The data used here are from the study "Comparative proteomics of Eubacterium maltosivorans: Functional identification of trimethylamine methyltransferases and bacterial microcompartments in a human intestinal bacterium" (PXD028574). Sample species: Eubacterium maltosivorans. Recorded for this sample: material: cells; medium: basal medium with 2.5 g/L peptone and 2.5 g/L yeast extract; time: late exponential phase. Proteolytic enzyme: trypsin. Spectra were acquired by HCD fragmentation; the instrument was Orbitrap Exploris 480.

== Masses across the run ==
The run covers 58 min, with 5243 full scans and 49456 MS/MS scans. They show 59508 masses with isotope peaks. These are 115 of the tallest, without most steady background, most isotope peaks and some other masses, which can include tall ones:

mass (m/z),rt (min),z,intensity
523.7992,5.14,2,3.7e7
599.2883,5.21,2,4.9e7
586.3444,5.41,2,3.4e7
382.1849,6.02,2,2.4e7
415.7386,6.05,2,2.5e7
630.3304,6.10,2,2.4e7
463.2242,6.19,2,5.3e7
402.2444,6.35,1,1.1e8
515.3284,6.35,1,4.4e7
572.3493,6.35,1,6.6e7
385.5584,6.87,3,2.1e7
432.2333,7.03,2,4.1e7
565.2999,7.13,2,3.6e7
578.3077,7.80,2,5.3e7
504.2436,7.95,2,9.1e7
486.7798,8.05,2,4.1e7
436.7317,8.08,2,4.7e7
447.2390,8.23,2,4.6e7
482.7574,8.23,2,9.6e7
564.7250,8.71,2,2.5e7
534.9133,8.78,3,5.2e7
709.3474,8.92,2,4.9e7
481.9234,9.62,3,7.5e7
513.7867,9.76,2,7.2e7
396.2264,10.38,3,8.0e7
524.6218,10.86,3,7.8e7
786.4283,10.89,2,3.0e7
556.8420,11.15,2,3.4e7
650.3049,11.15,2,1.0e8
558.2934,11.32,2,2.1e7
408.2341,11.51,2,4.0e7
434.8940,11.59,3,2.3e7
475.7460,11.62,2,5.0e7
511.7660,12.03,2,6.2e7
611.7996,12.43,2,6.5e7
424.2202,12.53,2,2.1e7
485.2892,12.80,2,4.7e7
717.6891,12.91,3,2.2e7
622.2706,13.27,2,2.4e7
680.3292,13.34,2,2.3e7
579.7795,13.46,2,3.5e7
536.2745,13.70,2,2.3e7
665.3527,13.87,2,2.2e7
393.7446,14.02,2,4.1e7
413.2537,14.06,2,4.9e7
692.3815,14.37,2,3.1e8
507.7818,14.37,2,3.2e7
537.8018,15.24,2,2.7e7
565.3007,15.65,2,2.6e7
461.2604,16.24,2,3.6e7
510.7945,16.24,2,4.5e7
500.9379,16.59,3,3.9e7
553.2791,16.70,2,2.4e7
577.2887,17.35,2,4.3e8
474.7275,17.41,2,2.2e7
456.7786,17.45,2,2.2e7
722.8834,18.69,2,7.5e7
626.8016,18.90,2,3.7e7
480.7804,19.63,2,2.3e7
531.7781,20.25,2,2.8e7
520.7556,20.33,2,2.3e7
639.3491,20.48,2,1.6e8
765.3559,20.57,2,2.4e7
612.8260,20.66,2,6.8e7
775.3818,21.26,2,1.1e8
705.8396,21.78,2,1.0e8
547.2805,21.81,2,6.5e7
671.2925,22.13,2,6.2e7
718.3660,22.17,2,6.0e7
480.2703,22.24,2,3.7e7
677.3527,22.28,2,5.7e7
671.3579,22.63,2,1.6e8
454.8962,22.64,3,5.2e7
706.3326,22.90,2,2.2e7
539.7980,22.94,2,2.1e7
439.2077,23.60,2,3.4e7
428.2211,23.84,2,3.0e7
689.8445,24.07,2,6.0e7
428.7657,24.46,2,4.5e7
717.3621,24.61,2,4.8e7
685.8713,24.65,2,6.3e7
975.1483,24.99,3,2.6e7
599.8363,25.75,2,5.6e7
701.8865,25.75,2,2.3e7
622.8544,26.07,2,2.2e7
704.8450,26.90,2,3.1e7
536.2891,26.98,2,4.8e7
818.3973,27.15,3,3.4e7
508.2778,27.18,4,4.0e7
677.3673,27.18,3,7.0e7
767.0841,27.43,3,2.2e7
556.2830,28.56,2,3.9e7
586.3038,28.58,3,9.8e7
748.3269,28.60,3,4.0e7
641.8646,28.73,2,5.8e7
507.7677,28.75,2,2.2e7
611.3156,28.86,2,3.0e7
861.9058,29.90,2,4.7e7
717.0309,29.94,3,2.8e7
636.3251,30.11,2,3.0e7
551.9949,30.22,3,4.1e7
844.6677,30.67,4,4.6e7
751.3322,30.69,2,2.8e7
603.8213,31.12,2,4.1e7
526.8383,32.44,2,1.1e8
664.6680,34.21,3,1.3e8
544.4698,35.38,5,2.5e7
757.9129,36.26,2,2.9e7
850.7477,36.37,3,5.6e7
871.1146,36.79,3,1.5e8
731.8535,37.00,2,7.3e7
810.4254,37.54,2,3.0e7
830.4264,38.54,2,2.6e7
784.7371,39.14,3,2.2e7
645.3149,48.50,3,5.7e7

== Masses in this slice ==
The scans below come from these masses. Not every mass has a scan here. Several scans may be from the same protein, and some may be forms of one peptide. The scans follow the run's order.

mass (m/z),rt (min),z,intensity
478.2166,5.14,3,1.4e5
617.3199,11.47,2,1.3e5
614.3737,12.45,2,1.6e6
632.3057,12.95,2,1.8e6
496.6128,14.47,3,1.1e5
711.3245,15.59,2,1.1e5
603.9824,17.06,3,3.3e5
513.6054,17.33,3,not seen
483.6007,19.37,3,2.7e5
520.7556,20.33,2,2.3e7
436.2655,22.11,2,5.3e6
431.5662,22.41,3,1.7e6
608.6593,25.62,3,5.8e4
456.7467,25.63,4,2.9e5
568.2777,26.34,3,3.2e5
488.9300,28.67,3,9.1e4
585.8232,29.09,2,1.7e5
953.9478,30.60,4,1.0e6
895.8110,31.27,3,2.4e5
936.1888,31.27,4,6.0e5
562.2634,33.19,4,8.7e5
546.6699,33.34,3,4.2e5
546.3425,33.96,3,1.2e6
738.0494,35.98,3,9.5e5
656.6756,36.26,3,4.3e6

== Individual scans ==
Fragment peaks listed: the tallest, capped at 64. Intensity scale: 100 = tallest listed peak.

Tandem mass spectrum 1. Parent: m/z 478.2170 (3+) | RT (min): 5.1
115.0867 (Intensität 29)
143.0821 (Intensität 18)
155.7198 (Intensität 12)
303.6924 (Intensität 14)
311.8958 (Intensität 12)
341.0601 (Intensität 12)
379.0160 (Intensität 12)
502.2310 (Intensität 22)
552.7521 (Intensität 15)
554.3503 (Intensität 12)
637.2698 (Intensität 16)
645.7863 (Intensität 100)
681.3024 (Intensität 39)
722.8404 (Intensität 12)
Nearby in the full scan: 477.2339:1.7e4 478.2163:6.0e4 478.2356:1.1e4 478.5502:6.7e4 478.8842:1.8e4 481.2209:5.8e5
ID: AAGETPRYDGHCR
Posterior probability: 90%
Lower-ranked matches: nothing close
Fragment ions:
- a2, 115.0867
- b2, 143.0821
- y8 2+, 502.2310
- y9 2+, 552.7521
- y11-NH3 2+, 637.2698
- y11 2+, 645.7863
- y12 2+, 681.3024

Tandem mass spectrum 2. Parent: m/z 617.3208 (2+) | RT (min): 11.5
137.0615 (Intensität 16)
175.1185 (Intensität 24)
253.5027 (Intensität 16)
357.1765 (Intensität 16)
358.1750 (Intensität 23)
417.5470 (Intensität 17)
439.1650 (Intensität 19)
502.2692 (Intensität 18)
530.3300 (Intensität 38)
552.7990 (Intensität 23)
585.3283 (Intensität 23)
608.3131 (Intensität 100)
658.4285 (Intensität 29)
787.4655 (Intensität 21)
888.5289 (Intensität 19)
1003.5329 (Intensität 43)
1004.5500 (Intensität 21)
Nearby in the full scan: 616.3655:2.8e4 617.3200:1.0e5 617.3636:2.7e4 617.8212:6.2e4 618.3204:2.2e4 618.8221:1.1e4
ID: ETDTEKLIER
Posterior probability: 99%
Lower-ranked matches: nothing close
Fragment ions:
- y1, 175.1185
- y8 2+, 502.2692
- y4, 530.3300
- y9 2+, 552.7990
- prec-H2O 2+, 608.3131
- y5, 658.4285
- y6, 787.4655
- y7, 888.5289
- y8, 1003.5329

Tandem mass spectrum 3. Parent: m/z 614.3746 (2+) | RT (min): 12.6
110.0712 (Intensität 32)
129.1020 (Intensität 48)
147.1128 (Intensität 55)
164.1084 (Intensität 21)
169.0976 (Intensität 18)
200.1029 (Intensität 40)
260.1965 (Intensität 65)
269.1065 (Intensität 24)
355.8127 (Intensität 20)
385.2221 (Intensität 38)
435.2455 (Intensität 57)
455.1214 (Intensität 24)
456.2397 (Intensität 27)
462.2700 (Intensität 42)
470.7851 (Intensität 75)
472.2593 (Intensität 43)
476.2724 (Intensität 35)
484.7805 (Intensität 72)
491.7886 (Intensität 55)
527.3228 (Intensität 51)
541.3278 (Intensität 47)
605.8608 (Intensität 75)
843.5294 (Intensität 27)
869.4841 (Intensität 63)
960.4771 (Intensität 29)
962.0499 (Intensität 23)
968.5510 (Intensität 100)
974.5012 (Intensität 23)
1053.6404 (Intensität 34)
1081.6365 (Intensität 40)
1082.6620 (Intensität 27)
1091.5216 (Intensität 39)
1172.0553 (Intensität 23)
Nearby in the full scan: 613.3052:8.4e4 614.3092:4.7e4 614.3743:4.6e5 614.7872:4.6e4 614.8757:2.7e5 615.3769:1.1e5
ID: RIDKINEVLK
Posterior probability: 70%
Lower-ranked matches: nothing close
Fragment ions:
- y1-H2O, 129.1020
- y1, 147.1128
- y2, 260.1965
- b3, 385.2221
- b7 2+, 435.2455
- b8 2+, 484.7805
- y9-H2O 2+, 527.3228
- prec-NH3 2+, 605.8608
- y7, 843.5294
- b7, 869.4841
- b8, 968.5510
- a9, 1053.6404
- b9, 1081.6365

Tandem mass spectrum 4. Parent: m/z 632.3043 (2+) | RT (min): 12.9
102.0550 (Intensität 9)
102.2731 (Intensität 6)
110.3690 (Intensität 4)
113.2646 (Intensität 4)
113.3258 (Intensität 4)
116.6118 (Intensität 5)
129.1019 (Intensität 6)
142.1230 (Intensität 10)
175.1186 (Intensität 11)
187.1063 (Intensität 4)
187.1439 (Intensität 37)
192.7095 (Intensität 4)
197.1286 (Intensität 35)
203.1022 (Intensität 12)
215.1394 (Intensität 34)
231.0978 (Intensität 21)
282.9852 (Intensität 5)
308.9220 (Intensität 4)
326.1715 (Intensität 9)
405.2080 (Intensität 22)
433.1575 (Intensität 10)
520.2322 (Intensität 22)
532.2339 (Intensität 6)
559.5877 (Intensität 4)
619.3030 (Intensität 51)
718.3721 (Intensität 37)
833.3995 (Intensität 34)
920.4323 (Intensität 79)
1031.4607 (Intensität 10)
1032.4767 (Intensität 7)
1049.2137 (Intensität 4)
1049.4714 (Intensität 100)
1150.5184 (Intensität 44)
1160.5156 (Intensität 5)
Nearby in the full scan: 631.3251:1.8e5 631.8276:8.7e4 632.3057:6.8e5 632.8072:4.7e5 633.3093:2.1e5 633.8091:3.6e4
ID: ITESDVVDTER
Posterior probability: 99%
Lower-ranked matches: nothing close
Fragment ions:
- E immonium, 102.0550
- y1, 175.1186
- a2, 187.1439
- b2-H2O, 197.1286
- int(TE-CO), 203.1022
- b2, 215.1394
- int(TE), 231.0978
- b3-H2O, 326.1715
- y3, 405.2080
- int(TESD), 433.1575
- y4, 520.2322
- y5, 619.3030
- y6, 718.3721
- y7, 833.3995
- y8, 920.4323
- y9-H2O, 1031.4607
- y9, 1049.4714
- y10, 1150.5184

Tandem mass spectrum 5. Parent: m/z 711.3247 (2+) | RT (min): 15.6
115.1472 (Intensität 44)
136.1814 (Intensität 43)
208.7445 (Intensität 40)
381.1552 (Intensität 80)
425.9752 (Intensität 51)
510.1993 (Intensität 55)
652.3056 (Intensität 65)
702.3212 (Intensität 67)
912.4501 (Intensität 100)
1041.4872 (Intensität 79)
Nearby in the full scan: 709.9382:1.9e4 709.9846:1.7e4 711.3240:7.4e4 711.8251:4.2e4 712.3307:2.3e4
ID: ADGHEFIAYENR
Posterior probability: 90%
Lower-ranked matches: nothing close
Fragment ions:
- b4, 381.1552
- b5, 510.1993
- y5, 652.3056
- prec-H2O 2+, 702.3212
- y7, 912.4501
- y8, 1041.4872

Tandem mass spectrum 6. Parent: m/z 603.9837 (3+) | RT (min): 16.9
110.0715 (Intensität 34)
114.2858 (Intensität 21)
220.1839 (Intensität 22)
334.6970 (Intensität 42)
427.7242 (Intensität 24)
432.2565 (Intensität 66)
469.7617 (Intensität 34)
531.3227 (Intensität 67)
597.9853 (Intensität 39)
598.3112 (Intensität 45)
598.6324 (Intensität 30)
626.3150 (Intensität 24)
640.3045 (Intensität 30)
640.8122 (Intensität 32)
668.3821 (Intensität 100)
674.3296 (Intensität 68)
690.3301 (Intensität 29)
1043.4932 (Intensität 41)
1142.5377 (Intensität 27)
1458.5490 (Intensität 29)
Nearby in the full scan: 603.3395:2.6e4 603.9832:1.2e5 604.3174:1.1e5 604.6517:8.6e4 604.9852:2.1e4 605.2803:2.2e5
ID: DRFAPSPTGNVHVGSLR
Posterior probability: 90%
Lower-ranked matches: nothing close
Fragment ions:
- H immonium, 110.0715
- y6 2+, 334.6970
- y4, 432.2565
- y9 2+, 469.7617
- y5, 531.3227
- prec-H2O 3+, 597.9853
- prec-NH3 3+, 598.3112
- b12 2+, 640.3045
- b12 2+ 13C, 640.8122
- y6, 668.3821
- b6, 674.3296
- b10, 1043.4932
- b11, 1142.5377

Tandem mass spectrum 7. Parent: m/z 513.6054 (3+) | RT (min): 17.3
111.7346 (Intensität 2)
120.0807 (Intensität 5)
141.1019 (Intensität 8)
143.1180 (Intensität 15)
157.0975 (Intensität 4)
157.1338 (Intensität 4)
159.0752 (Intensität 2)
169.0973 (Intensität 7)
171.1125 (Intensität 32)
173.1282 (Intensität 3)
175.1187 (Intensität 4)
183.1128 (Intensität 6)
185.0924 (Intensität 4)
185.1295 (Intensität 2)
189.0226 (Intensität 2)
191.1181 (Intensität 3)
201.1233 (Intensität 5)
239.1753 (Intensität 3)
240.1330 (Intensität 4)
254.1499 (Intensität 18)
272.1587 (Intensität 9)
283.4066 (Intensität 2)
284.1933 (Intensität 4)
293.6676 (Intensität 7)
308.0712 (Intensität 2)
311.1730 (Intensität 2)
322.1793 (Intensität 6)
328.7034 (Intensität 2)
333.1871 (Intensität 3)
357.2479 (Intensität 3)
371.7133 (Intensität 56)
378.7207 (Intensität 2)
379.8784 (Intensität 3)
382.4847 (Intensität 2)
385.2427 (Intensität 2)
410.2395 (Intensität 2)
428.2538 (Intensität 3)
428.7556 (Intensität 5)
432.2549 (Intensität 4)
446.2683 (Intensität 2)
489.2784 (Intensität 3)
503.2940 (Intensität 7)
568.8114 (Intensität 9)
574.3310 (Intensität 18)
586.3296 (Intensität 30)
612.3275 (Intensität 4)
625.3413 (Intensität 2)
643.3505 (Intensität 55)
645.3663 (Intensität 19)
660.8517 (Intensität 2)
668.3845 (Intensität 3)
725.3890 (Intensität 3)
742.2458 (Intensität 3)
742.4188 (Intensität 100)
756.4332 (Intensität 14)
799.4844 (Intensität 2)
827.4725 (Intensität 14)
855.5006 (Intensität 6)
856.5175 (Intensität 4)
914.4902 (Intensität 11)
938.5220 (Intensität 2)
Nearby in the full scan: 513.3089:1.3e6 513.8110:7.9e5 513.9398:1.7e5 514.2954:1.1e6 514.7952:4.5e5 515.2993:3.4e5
ID: FAPSPTGNVHVGSLR
Posterior probability: 90%
Lower-ranked matches: nothing close
Fragment ions:
- F immonium, 120.0807
- y1, 175.1187
- a2, 191.1181
- y4, 432.2549
- y11 2+, 568.8114
- y12 2+, 612.3275
- y13 2+, 660.8517
- y6, 668.3845
- y9, 938.5220
Apparently also in the isolation window: AVIPAAGLGTR, charge 2, m/z 513.31; its peaks: b2 171.1125, y3 333.1871, y4 446.2683, y5 503.2940, y6 574.3310, y7 645.3663, y8 742.4188, y9 855.5006

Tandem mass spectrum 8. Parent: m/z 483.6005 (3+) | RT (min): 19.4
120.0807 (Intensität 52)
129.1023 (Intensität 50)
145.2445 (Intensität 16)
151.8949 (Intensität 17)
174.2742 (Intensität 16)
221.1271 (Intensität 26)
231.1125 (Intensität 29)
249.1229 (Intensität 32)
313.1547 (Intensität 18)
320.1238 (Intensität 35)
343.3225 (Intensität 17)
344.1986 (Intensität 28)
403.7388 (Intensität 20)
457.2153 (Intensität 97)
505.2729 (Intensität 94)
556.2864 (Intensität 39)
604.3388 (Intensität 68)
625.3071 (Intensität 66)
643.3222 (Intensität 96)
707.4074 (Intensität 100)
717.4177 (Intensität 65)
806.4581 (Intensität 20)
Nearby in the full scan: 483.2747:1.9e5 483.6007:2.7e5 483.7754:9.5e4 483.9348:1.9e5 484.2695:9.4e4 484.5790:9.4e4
ID: RQGDVSVGDFLKK
Posterior probability: 90%
Lower-ranked matches: nothing close
Fragment ions:
- F immonium, 120.0807
- y1-H2O, 129.1023
- b6-H2O 2+, 313.1547
- int(GDF), 320.1238
- y7 2+, 403.7388
- b4, 457.2153
- b5, 556.2864
- b6-H2O, 625.3071
- b6, 643.3222
- y6, 707.4074

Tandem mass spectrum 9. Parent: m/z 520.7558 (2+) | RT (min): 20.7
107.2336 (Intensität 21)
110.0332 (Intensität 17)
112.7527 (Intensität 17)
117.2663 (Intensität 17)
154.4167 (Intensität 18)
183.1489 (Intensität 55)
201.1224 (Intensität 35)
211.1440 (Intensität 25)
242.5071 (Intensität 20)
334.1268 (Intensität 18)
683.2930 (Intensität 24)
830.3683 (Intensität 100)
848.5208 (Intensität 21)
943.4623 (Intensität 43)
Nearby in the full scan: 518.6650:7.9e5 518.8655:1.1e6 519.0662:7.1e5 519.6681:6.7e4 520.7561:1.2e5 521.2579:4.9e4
ID: PLFESYER
Posterior probability: 90%
Lower-ranked matches: nothing close
Fragment ions:
- a2, 183.1489
- b2, 211.1440
- y5, 683.2930
- y6, 830.3683
- y7, 943.4623

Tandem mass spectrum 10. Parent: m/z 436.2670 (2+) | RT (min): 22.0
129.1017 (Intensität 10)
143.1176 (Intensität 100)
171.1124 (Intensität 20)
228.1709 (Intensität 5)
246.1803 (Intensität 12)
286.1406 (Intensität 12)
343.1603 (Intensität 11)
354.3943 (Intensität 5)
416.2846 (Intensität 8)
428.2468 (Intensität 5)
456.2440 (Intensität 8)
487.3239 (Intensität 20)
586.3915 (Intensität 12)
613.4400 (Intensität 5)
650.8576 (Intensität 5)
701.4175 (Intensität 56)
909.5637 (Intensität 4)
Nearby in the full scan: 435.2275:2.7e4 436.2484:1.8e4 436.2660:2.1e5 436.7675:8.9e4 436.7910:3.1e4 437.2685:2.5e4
ID: GIDVAGIVK
Posterior probability: 99%
Lower-ranked matches: nothing close
Fragment ions:
- y1-H2O, 129.1017
- a2, 143.1176
- b2, 171.1124
- y2-H2O, 228.1709
- y2, 246.1803
- b3, 286.1406
- int(DVAG), 343.1603
- y4, 416.2846
- a5, 428.2468
- b5, 456.2440
- y5, 487.3239
- y6, 586.3915
- y7, 701.4175

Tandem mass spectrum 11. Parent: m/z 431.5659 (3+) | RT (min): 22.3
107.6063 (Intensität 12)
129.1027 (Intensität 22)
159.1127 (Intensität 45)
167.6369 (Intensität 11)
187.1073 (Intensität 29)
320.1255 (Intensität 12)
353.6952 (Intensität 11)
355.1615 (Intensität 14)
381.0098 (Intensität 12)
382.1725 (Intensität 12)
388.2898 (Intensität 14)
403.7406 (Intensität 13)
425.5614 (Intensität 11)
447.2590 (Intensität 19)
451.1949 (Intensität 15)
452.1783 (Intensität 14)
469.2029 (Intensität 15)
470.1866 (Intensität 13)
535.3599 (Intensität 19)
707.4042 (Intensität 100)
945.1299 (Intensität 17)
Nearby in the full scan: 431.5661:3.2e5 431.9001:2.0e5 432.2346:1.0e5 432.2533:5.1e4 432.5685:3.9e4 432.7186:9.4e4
ID: QGDVSVGDFLKK
Posterior probability: 90%
Lower-ranked matches: nothing close
Fragment ions:
- y1-H2O, 129.1027
- int(VS-CO), 159.1127
- int(VS), 187.1073
- int(GDF), 320.1255
- b4-H2O, 382.1725
- y3, 388.2898
- y7 2+, 403.7406
- prec-H2O 3+, 425.5614
- y8 2+, 447.2590
- b5-H2O, 469.2029
- b5-NH3, 470.1866
- y4, 535.3599
- y6, 707.4042

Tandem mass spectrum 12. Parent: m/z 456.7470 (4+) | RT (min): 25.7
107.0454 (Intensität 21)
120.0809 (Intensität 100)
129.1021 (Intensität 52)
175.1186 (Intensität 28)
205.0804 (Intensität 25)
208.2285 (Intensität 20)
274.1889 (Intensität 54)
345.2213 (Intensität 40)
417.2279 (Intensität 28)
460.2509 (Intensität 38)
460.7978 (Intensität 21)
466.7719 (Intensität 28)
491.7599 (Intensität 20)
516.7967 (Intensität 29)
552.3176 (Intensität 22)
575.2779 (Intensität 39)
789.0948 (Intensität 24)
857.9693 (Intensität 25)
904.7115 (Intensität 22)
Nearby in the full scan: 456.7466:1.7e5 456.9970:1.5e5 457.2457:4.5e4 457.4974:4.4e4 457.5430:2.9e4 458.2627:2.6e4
ID: LKLPEDHVVAFDDAVR
Posterior probability: 90%
Lower-ranked matches: nothing close
Fragment ions:
- F immonium, 120.0809
- y1, 175.1186
- y2, 274.1889
- y3, 345.2213
- b7 2+, 417.2279
- y4, 460.2509
- y5, 575.2779

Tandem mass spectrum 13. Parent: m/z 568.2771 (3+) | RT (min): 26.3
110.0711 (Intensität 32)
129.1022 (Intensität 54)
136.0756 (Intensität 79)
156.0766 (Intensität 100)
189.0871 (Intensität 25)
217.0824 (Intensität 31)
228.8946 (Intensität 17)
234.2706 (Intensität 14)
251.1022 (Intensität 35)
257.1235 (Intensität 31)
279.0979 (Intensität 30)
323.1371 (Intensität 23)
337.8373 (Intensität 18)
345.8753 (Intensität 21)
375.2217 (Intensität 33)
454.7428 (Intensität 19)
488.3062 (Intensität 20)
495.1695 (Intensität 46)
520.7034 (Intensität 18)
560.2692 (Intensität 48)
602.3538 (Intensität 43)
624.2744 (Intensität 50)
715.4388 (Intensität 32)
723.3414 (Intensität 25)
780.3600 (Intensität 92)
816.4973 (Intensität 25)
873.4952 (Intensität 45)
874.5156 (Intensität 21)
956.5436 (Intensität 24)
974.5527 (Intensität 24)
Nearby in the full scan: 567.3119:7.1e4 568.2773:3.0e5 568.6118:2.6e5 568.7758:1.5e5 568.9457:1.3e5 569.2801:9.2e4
ID: TDYDYATGTLNIVEK
Posterior probability: 99%
Lower-ranked matches: nothing close
Fragment ions:
- y1-H2O, 129.1022
- Y immonium, 136.0756
- a2, 189.0871
- b2, 217.0824
- y3, 375.2217
- y4, 488.3062
- b4, 495.1695
- y5, 602.3538
- y6, 715.4388
- y7, 816.4973
- y8, 873.4952
- y9-H2O, 956.5436
- y9, 974.5527

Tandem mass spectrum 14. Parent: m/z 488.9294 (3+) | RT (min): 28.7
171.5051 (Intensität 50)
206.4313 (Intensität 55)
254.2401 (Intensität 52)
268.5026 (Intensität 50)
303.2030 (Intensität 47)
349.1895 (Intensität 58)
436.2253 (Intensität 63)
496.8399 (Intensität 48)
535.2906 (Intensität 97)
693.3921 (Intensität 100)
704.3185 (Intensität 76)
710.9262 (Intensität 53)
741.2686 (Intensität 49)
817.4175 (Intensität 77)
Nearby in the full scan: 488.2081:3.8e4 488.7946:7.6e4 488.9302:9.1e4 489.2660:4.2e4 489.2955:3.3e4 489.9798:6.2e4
ID: KFDTPDIIVSAMK
Posterior probability: 90%
Lower-ranked matches: nothing close
Fragment ions:
- y3, 349.1895
- y4, 436.2253
- y5, 535.2906
- b6, 704.3185
- b7, 817.4175

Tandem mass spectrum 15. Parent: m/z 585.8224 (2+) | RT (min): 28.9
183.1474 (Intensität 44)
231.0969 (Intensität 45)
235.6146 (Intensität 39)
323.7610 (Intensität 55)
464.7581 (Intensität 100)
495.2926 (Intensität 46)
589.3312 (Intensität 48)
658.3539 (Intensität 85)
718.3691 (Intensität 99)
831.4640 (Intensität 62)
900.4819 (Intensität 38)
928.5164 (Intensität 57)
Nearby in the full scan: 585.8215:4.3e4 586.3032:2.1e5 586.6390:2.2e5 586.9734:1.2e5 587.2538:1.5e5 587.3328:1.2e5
ID: ELPIEELTAR
Posterior probability: 90%
Lower-ranked matches: nothing close
Fragment ions:
- y8 2+, 464.7581
- y5, 589.3312
- y6, 718.3691
- y7, 831.4640
- y8, 928.5164

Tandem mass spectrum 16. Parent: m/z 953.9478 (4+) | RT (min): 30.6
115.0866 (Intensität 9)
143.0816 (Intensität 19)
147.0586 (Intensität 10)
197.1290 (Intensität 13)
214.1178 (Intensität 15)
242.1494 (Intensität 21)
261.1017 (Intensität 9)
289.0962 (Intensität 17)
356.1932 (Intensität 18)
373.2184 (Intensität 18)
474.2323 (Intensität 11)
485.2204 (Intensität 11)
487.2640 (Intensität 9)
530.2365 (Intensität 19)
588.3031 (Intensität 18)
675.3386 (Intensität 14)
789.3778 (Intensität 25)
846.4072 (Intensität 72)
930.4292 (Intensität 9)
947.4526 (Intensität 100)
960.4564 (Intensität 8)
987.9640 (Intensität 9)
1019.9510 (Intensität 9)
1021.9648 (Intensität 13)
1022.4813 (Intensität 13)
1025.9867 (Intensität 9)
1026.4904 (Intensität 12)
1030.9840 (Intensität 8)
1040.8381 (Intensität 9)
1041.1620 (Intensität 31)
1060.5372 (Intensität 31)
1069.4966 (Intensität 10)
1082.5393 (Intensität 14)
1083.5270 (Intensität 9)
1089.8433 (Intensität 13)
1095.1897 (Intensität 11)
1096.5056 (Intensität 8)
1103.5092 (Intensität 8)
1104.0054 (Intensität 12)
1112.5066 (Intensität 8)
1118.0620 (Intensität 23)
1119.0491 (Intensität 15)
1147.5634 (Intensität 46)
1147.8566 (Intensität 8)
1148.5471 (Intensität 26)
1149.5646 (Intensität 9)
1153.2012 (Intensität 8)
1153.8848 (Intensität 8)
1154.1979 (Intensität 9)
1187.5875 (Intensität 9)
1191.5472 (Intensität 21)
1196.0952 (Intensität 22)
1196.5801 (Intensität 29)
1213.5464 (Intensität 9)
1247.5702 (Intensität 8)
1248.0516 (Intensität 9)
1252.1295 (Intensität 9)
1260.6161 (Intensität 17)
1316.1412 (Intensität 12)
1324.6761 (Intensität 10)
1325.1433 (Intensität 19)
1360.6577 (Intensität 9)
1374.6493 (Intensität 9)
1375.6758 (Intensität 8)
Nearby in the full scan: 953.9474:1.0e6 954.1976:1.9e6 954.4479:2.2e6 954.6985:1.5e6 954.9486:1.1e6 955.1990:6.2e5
ID: AAVNC[+71.0371]YGSNDVQEGVAIMHHEGVNVSITGNSTNPTR
Posterior probability: 85%
Lower-ranked matches: nothing close
Fragment ions:
- a2, 115.0866
- b2, 143.0816
- int(VN), 214.1178
- b3, 242.1494
- int(NC[+71.0371]-CO), 261.1017
- int(NC[+71.0371]), 289.0962
- b4, 356.1932
- y3, 373.2184
- y9 2+, 474.2323
- y4, 487.2640
- b5, 530.2365
- y5, 588.3031
- y6, 675.3386
- y7, 789.3778
- y8, 846.4072
- y9-NH3, 930.4292
- y9, 947.4526
- y18 2+, 960.4564
- y19 2+, 1025.9867
- y19 2+ 13C, 1026.4904
- y30 3+, 1040.8381
- y10, 1060.5372
- y20 2+, 1082.5393
- y31 3+, 1095.1897
- y21 2+, 1118.0620
- y11, 1147.5634
- y32 3+, 1153.2012
- y23-NH3 2+, 1187.5875
- y23 2+, 1196.0952
- b35 3+, 1213.5464
- y24 2+, 1260.6161
- y25-NH3 2+, 1316.1412
- y13, 1360.6577

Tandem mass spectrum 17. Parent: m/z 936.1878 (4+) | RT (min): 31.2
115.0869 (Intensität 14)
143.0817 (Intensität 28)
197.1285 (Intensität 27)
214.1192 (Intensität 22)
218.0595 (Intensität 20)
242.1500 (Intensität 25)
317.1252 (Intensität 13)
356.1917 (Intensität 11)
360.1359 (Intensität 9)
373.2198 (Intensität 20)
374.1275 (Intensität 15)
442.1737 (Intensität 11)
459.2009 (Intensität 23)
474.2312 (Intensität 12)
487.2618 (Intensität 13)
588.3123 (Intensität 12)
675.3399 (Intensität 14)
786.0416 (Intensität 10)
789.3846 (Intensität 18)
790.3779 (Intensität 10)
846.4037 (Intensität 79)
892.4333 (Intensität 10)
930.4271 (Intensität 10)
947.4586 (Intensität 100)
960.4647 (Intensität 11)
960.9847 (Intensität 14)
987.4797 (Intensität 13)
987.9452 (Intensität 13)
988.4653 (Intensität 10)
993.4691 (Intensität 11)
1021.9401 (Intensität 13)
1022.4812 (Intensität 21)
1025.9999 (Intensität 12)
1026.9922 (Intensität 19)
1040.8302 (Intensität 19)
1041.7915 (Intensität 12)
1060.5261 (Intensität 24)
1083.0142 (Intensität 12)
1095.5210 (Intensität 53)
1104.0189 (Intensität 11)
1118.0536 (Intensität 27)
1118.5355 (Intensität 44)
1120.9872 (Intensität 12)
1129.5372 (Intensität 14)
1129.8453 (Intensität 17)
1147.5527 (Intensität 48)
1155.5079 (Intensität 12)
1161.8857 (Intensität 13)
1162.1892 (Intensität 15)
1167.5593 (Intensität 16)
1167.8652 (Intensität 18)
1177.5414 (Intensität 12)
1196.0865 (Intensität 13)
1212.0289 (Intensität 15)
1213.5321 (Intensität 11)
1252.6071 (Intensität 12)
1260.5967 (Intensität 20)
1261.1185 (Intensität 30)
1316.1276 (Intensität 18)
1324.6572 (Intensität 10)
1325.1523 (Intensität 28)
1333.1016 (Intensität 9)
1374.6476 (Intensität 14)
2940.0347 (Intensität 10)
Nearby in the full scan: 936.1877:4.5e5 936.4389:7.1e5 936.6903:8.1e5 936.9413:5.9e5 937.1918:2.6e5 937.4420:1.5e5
Against scan 16, the neutral mass is about 71.04 Da lighter. The peaks in common include scan 16's y10, y11, y18 2+, y19 2+, y21 2+, y23 2+, y24 2+ and y30 3+. Shifted by that mass, divided by the ion's charge: that scan's b5 to 459.2009, y32 3+ to 1129.5372.
ID: AAVNCYGSNDVQEGVAIMHHEGVNVSITGNSTNPTR
Posterior probability: 99%
Lower-ranked matches: nothing close
Fragment ions:
- a2, 115.0869
- b2, 143.0817
- int(VN), 214.1192
- int(NC), 218.0595
- b3, 242.1500
- int(VNC), 317.1252
- b4, 356.1917
- y3, 373.2198
- int(GSND), 374.1275
- b5-NH3, 442.1737
- b5, 459.2009
- y9 2+, 474.2312
- y4, 487.2618
- y5, 588.3123
- y6, 675.3399
- y7, 789.3846
- y8, 846.4037
- y9-NH3, 930.4271
- y9, 947.4586
- y18 2+, 960.4647
- y19 2+, 1025.9999
- y30 3+, 1040.8302
- y10, 1060.5261
- y21 2+, 1118.0536
- y32 3+, 1129.5372
- y11, 1147.5527
- y23 2+, 1196.0865
- y24 2+, 1260.5967
- y25-NH3 2+, 1316.1276
- y25 2+, 1324.6572
- y25 2+ 13C, 1325.1523
- b26-NH3 2+, 1333.1016

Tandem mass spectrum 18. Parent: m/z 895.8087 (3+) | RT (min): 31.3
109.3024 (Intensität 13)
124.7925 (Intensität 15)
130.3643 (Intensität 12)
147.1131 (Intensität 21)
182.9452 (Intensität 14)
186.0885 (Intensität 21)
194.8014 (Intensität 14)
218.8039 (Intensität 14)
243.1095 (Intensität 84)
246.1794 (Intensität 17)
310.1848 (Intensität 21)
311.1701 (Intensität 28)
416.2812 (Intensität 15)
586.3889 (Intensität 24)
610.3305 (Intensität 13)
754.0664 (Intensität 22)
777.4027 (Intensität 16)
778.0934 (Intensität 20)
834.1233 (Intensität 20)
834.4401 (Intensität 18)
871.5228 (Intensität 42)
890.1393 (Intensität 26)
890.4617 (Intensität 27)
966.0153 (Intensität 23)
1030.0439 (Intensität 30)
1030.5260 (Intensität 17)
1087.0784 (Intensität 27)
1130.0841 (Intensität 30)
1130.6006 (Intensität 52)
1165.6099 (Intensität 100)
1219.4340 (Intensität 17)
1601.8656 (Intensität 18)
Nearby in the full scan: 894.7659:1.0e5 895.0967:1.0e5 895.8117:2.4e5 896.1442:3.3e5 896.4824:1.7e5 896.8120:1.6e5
ID: ANGIASLEEAKAIC[+71.0371]DEKGIDVAGIVK
Posterior probability: 35%
Lower-ranked matches: nothing close
Fragment ions:
- y1, 147.1131
- b2, 186.0885
- b3, 243.1095
- y2, 246.1794
- y4, 416.2812
- y6, 586.3889
- b7-NH3, 610.3305
- y9, 871.5228
- prec-NH3 3+, 890.1393
- y19 2+, 1030.0439
- y21 2+, 1130.0841
- y22 2+, 1165.6099
- y15, 1601.8656

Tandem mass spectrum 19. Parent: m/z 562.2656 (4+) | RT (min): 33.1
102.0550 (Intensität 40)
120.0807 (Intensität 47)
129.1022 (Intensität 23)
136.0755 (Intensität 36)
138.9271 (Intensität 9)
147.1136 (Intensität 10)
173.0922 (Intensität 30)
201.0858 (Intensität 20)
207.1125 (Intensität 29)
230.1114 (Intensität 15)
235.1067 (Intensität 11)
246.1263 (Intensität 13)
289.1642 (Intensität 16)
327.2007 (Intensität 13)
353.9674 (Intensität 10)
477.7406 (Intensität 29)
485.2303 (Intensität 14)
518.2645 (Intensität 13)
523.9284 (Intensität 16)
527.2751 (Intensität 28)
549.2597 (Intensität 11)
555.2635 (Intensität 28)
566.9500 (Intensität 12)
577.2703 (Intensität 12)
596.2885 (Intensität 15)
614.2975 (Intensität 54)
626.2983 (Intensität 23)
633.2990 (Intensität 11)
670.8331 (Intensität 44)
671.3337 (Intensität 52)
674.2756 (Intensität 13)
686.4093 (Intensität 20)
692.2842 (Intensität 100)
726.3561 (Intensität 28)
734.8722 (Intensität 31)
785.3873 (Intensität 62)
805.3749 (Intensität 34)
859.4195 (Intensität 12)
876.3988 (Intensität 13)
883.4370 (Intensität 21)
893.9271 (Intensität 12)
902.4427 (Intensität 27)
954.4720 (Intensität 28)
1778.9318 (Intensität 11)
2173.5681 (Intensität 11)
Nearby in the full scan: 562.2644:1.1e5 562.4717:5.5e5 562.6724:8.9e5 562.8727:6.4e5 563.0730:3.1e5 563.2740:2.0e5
ID: unidentified

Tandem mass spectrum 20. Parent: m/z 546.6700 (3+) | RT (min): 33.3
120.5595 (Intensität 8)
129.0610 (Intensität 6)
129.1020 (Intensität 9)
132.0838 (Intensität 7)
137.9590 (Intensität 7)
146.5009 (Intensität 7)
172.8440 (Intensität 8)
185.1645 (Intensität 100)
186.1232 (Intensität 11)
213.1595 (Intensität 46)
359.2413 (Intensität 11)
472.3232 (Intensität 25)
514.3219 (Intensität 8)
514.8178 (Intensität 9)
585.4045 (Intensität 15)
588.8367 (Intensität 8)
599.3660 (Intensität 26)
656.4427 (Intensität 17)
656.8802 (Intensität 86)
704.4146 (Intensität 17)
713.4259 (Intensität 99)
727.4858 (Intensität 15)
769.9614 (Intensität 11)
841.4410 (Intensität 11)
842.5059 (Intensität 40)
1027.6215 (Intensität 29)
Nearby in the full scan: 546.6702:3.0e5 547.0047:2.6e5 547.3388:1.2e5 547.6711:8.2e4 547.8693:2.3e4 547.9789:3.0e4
ID: VILN[+0.9840]GLGKDAALIIAR
Posterior probability: 99%
Lower-ranked matches: nothing close
Fragment ions:
- a2, 185.1645
- int(GK), 186.1232
- b2, 213.1595
- y3, 359.2413
- y4, 472.3232
- y10 2+, 514.3219
- y5, 585.4045
- y12 2+, 599.3660
- y6, 656.4427
- y13 2+, 656.8802
- y14-H2O 2+, 704.4146
- y14 2+, 713.4259
- y7, 727.4858
- y15 2+, 769.9614
- y8, 842.5059
- y10, 1027.6215

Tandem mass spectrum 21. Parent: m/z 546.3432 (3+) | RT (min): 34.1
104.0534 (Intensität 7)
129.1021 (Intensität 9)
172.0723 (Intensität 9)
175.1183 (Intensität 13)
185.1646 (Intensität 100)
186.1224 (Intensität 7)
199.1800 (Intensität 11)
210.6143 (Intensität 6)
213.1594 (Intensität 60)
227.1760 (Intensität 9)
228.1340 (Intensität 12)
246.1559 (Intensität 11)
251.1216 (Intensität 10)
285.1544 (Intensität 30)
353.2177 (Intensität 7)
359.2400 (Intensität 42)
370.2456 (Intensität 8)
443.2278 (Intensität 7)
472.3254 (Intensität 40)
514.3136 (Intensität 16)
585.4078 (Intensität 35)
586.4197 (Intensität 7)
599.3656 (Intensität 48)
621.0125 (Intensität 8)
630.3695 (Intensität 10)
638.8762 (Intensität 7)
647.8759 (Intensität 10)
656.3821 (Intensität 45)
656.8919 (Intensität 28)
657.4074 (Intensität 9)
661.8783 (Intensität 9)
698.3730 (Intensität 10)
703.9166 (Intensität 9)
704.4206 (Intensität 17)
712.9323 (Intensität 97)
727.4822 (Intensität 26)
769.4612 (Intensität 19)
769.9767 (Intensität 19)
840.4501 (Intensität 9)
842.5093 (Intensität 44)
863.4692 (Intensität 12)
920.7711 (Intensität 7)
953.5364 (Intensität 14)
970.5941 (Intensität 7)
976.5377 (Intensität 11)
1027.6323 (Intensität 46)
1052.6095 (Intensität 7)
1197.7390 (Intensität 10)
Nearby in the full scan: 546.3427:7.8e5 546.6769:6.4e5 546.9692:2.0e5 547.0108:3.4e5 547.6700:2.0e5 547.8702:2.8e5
Relative to scan 20, this peptide measures about 0.98 Da lighter. The peaks in common include scan 20's y3, y4, y5, y7, y8, y10, y10 2+ and y12 2+. Shifted by that mass, divided by the ion's charge: that scan's y13 2+ to 656.3821, y14 2+ to 712.9323, y15 2+ to 769.4612.
ID: VILNGLGKDAALIIAR
Posterior probability: 99%
Lower-ranked matches: nothing close
Fragment ions:
- int(NG), 172.0723
- y1, 175.1183
- a2, 185.1646
- int(GK), 186.1224
- int(IL-CO), 199.1800
- b2, 213.1594
- int(IL), 227.1760
- int(LN), 228.1340
- y2, 246.1559
- int(LNG), 285.1544
- y3, 359.2400
- y4, 472.3254
- y10 2+, 514.3136
- y5, 585.4078
- y12 2+, 599.3656
- y13-NH3 2+, 647.8759
- y13 2+, 656.3821
- y14-H2O 2+, 703.9166
- y14-NH3 2+, 704.4206
- y14 2+, 712.9323
- y7, 727.4822
- y15 2+, 769.4612
- y8, 842.5093
- y9, 970.5941
- y10, 1027.6323
- b11, 1052.6095
- y12, 1197.7390

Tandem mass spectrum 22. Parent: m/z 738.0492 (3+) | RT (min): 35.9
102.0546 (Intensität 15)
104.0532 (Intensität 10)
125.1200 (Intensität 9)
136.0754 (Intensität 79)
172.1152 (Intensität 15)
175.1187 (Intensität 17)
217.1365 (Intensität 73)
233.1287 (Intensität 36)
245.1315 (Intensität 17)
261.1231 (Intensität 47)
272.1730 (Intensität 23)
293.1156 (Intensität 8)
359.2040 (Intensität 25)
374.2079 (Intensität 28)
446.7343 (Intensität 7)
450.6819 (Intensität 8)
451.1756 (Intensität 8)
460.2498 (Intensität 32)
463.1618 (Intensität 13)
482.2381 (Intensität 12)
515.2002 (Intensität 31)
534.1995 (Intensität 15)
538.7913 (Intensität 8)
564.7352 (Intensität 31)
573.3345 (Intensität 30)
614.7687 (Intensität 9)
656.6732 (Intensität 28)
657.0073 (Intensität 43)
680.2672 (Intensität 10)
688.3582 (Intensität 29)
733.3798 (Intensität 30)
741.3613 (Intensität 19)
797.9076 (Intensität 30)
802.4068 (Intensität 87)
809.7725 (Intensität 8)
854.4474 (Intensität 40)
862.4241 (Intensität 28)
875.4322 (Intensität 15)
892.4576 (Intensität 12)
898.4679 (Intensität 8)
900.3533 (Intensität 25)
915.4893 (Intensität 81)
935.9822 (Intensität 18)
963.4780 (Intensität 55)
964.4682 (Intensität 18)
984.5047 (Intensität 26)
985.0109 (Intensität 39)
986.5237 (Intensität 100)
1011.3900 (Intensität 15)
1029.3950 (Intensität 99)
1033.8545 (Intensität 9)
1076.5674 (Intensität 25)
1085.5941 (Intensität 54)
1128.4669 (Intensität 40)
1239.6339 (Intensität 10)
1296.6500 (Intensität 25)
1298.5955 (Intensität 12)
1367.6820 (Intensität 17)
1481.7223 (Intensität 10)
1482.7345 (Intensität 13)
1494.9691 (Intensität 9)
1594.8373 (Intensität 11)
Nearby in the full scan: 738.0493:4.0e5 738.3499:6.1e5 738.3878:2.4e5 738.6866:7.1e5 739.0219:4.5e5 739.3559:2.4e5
ID: MIPYLLNAGYITESDVEKR
Posterior probability: 99%
Lower-ranked matches: nothing close
Fragment ions:
- E immonium, 102.0546
- M immonium, 104.0532
- Y immonium, 136.0754
- y1, 175.1187
- a2, 217.1365
- b2, 245.1315
- int(IPY), 374.2079
- y8 2+, 482.2381
- y9 2+, 538.7913
- y17 3+, 656.6732
- y17 3+ 13C, 657.0073
- y6, 733.3798
- y13 2+, 741.3613
- y14 2+, 797.9076
- y15 2+, 854.4474
- y7, 862.4241
- b8-H2O, 898.4679
- y16 2+, 935.9822
- y8, 963.4780
- y17 2+, 984.5047
- y17 2+ 13C, 985.0109
- y9, 1076.5674
- y10, 1239.6339
- y11, 1296.6500
- y12, 1367.6820
- y13, 1481.7223
- y13 13C, 1482.7345
- y14, 1594.8373
Apparently also in the isolation window: QM[+15.9949]FGAEGYEVVAINDLTSPR, charge 3, m/z 738.35; its peaks: y2 272.1730, y3 359.2040, y4 460.2498, y5 573.3345, b6 680.2672, y6 688.3582, y7 802.4068, b8 900.3533, y8 915.4893, y9 986.5237, b9 1029.3950, y10 1085.5941, b10 1128.4669

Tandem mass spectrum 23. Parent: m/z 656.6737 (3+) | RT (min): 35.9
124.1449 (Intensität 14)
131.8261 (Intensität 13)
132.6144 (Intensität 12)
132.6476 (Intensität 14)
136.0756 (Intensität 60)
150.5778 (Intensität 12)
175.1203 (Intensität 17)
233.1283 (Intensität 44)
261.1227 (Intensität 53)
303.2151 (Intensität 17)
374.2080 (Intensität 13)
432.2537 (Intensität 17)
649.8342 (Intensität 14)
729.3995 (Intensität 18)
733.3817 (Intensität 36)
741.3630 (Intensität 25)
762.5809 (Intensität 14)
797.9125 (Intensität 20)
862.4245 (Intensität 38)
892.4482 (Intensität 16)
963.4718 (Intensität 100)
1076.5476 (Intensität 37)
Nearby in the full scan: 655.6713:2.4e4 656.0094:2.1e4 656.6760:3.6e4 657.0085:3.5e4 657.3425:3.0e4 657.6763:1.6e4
Relative to scan 22, the neutral mass is about 244.13 Da lighter. The peaks in common include scan 22's y1, y6, y7, y8, y9, y13 2+ and y14 2+.
ID: PYLLNAGYITESDVEKR
Posterior probability: 99%
Lower-ranked matches: nothing close
Fragment ions:
- Y immonium, 136.0756
- y1, 175.1203
- a2, 233.1283
- b2, 261.1227
- y2, 303.2151
- b3, 374.2080
- y3, 432.2537
- b7, 729.3995
- y6, 733.3817
- y13 2+, 741.3630
- y14 2+, 797.9125
- y7, 862.4245
- b8, 892.4482
- y8, 963.4718
- y9, 1076.5476

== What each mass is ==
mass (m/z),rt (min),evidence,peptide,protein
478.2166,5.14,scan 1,AAGETPRYDGHCR,gltX
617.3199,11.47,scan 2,ETDTEKLIER,Hydroxyacid dehydrogenase (A0A4P9C3H0)
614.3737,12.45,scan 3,RIDKINEVLK (uncertain),"GGGtGRT protein (A0A4V1GMD3), if the peptide is right"
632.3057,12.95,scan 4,ITESDVVDTER,gltX
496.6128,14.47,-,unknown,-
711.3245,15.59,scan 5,ADGHEFIAYENR,Hydroxyacid dehydrogenase (A0A4P9C3H0)
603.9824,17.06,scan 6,DRFAPSPTGNVHVGSLR,gltX
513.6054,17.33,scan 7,FAPSPTGNVHVGSLR,gltX
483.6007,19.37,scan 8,RQGDVSVGDFLKK,gltX
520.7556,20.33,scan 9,PLFESYER,GGGtGRT protein (A0A4V1GMD3)
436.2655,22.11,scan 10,GIDVAGIVK,GGGtGRT protein (A0A4V1GMD3)
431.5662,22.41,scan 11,QGDVSVGDFLKK,gltX
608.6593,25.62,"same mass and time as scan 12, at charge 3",LKLPEDHVVAFDDAVR,gltX
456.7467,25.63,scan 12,LKLPEDHVVAFDDAVR,gltX
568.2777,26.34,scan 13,TDYDYATGTLNIVEK,GGGtGRT protein (A0A4V1GMD3)
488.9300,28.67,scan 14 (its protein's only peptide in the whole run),KFDTPDIIVSAMK,Farnesyl diphosphate synthase (A0A4P9CEL0) (rests on one peptide)
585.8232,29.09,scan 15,ELPIEELTAR,gltX
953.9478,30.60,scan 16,AAVNC[+71.0371]YGSNDVQEGVAIMHHEGVNVSITGNSTNPTR,GGGtGRT protein (A0A4V1GMD3)
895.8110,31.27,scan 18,ANGIASLEEAKAIC[+71.0371]DEKGIDVAGIVK (only a guess),"GGGtGRT protein (A0A4V1GMD3), if the peptide is right"
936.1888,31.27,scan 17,AAVNCYGSNDVQEGVAIMHHEGVNVSITGNSTNPTR,GGGtGRT protein (A0A4V1GMD3)
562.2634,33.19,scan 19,unknown,-
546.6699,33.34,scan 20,VILN[+0.9840]GLGKDAALIIAR,GGGtGRT protein (A0A4V1GMD3)
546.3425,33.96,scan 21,VILNGLGKDAALIIAR,GGGtGRT protein (A0A4V1GMD3)
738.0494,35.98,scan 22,MIPYLLNAGYITESDVEKR,gltX
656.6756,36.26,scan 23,PYLLNAGYITESDVEKR,gltX

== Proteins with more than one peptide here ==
- Scans 1, 4, 6, 7, 8, 11, 12, 15, 22 and 23: 10 peptides of Glutamate--tRNA ligase (gltX, A0A4P9CEH4). These scans cover residues 4-20, 128-140, 161-176, 260-272, 333-361 and 421-431 of its 494 residues.
- Scans 2 and 5: 2 peptides of Hydroxyacid dehydrogenase (CPZ25_000235, A0A4P9C3H0). These scans cover residues 25-46 of its 316 residues.
- Scans 9, 10, 13, 16, 17, 20 and 21: 5 peptides of GGGtGRT protein (CPZ25_016665, A0A4V1GMD3). These scans cover residues 2-9, 37-45, 151-166, 175-189 and 198-233 of its 332 residues. Scans 3 and 18 may belong here too.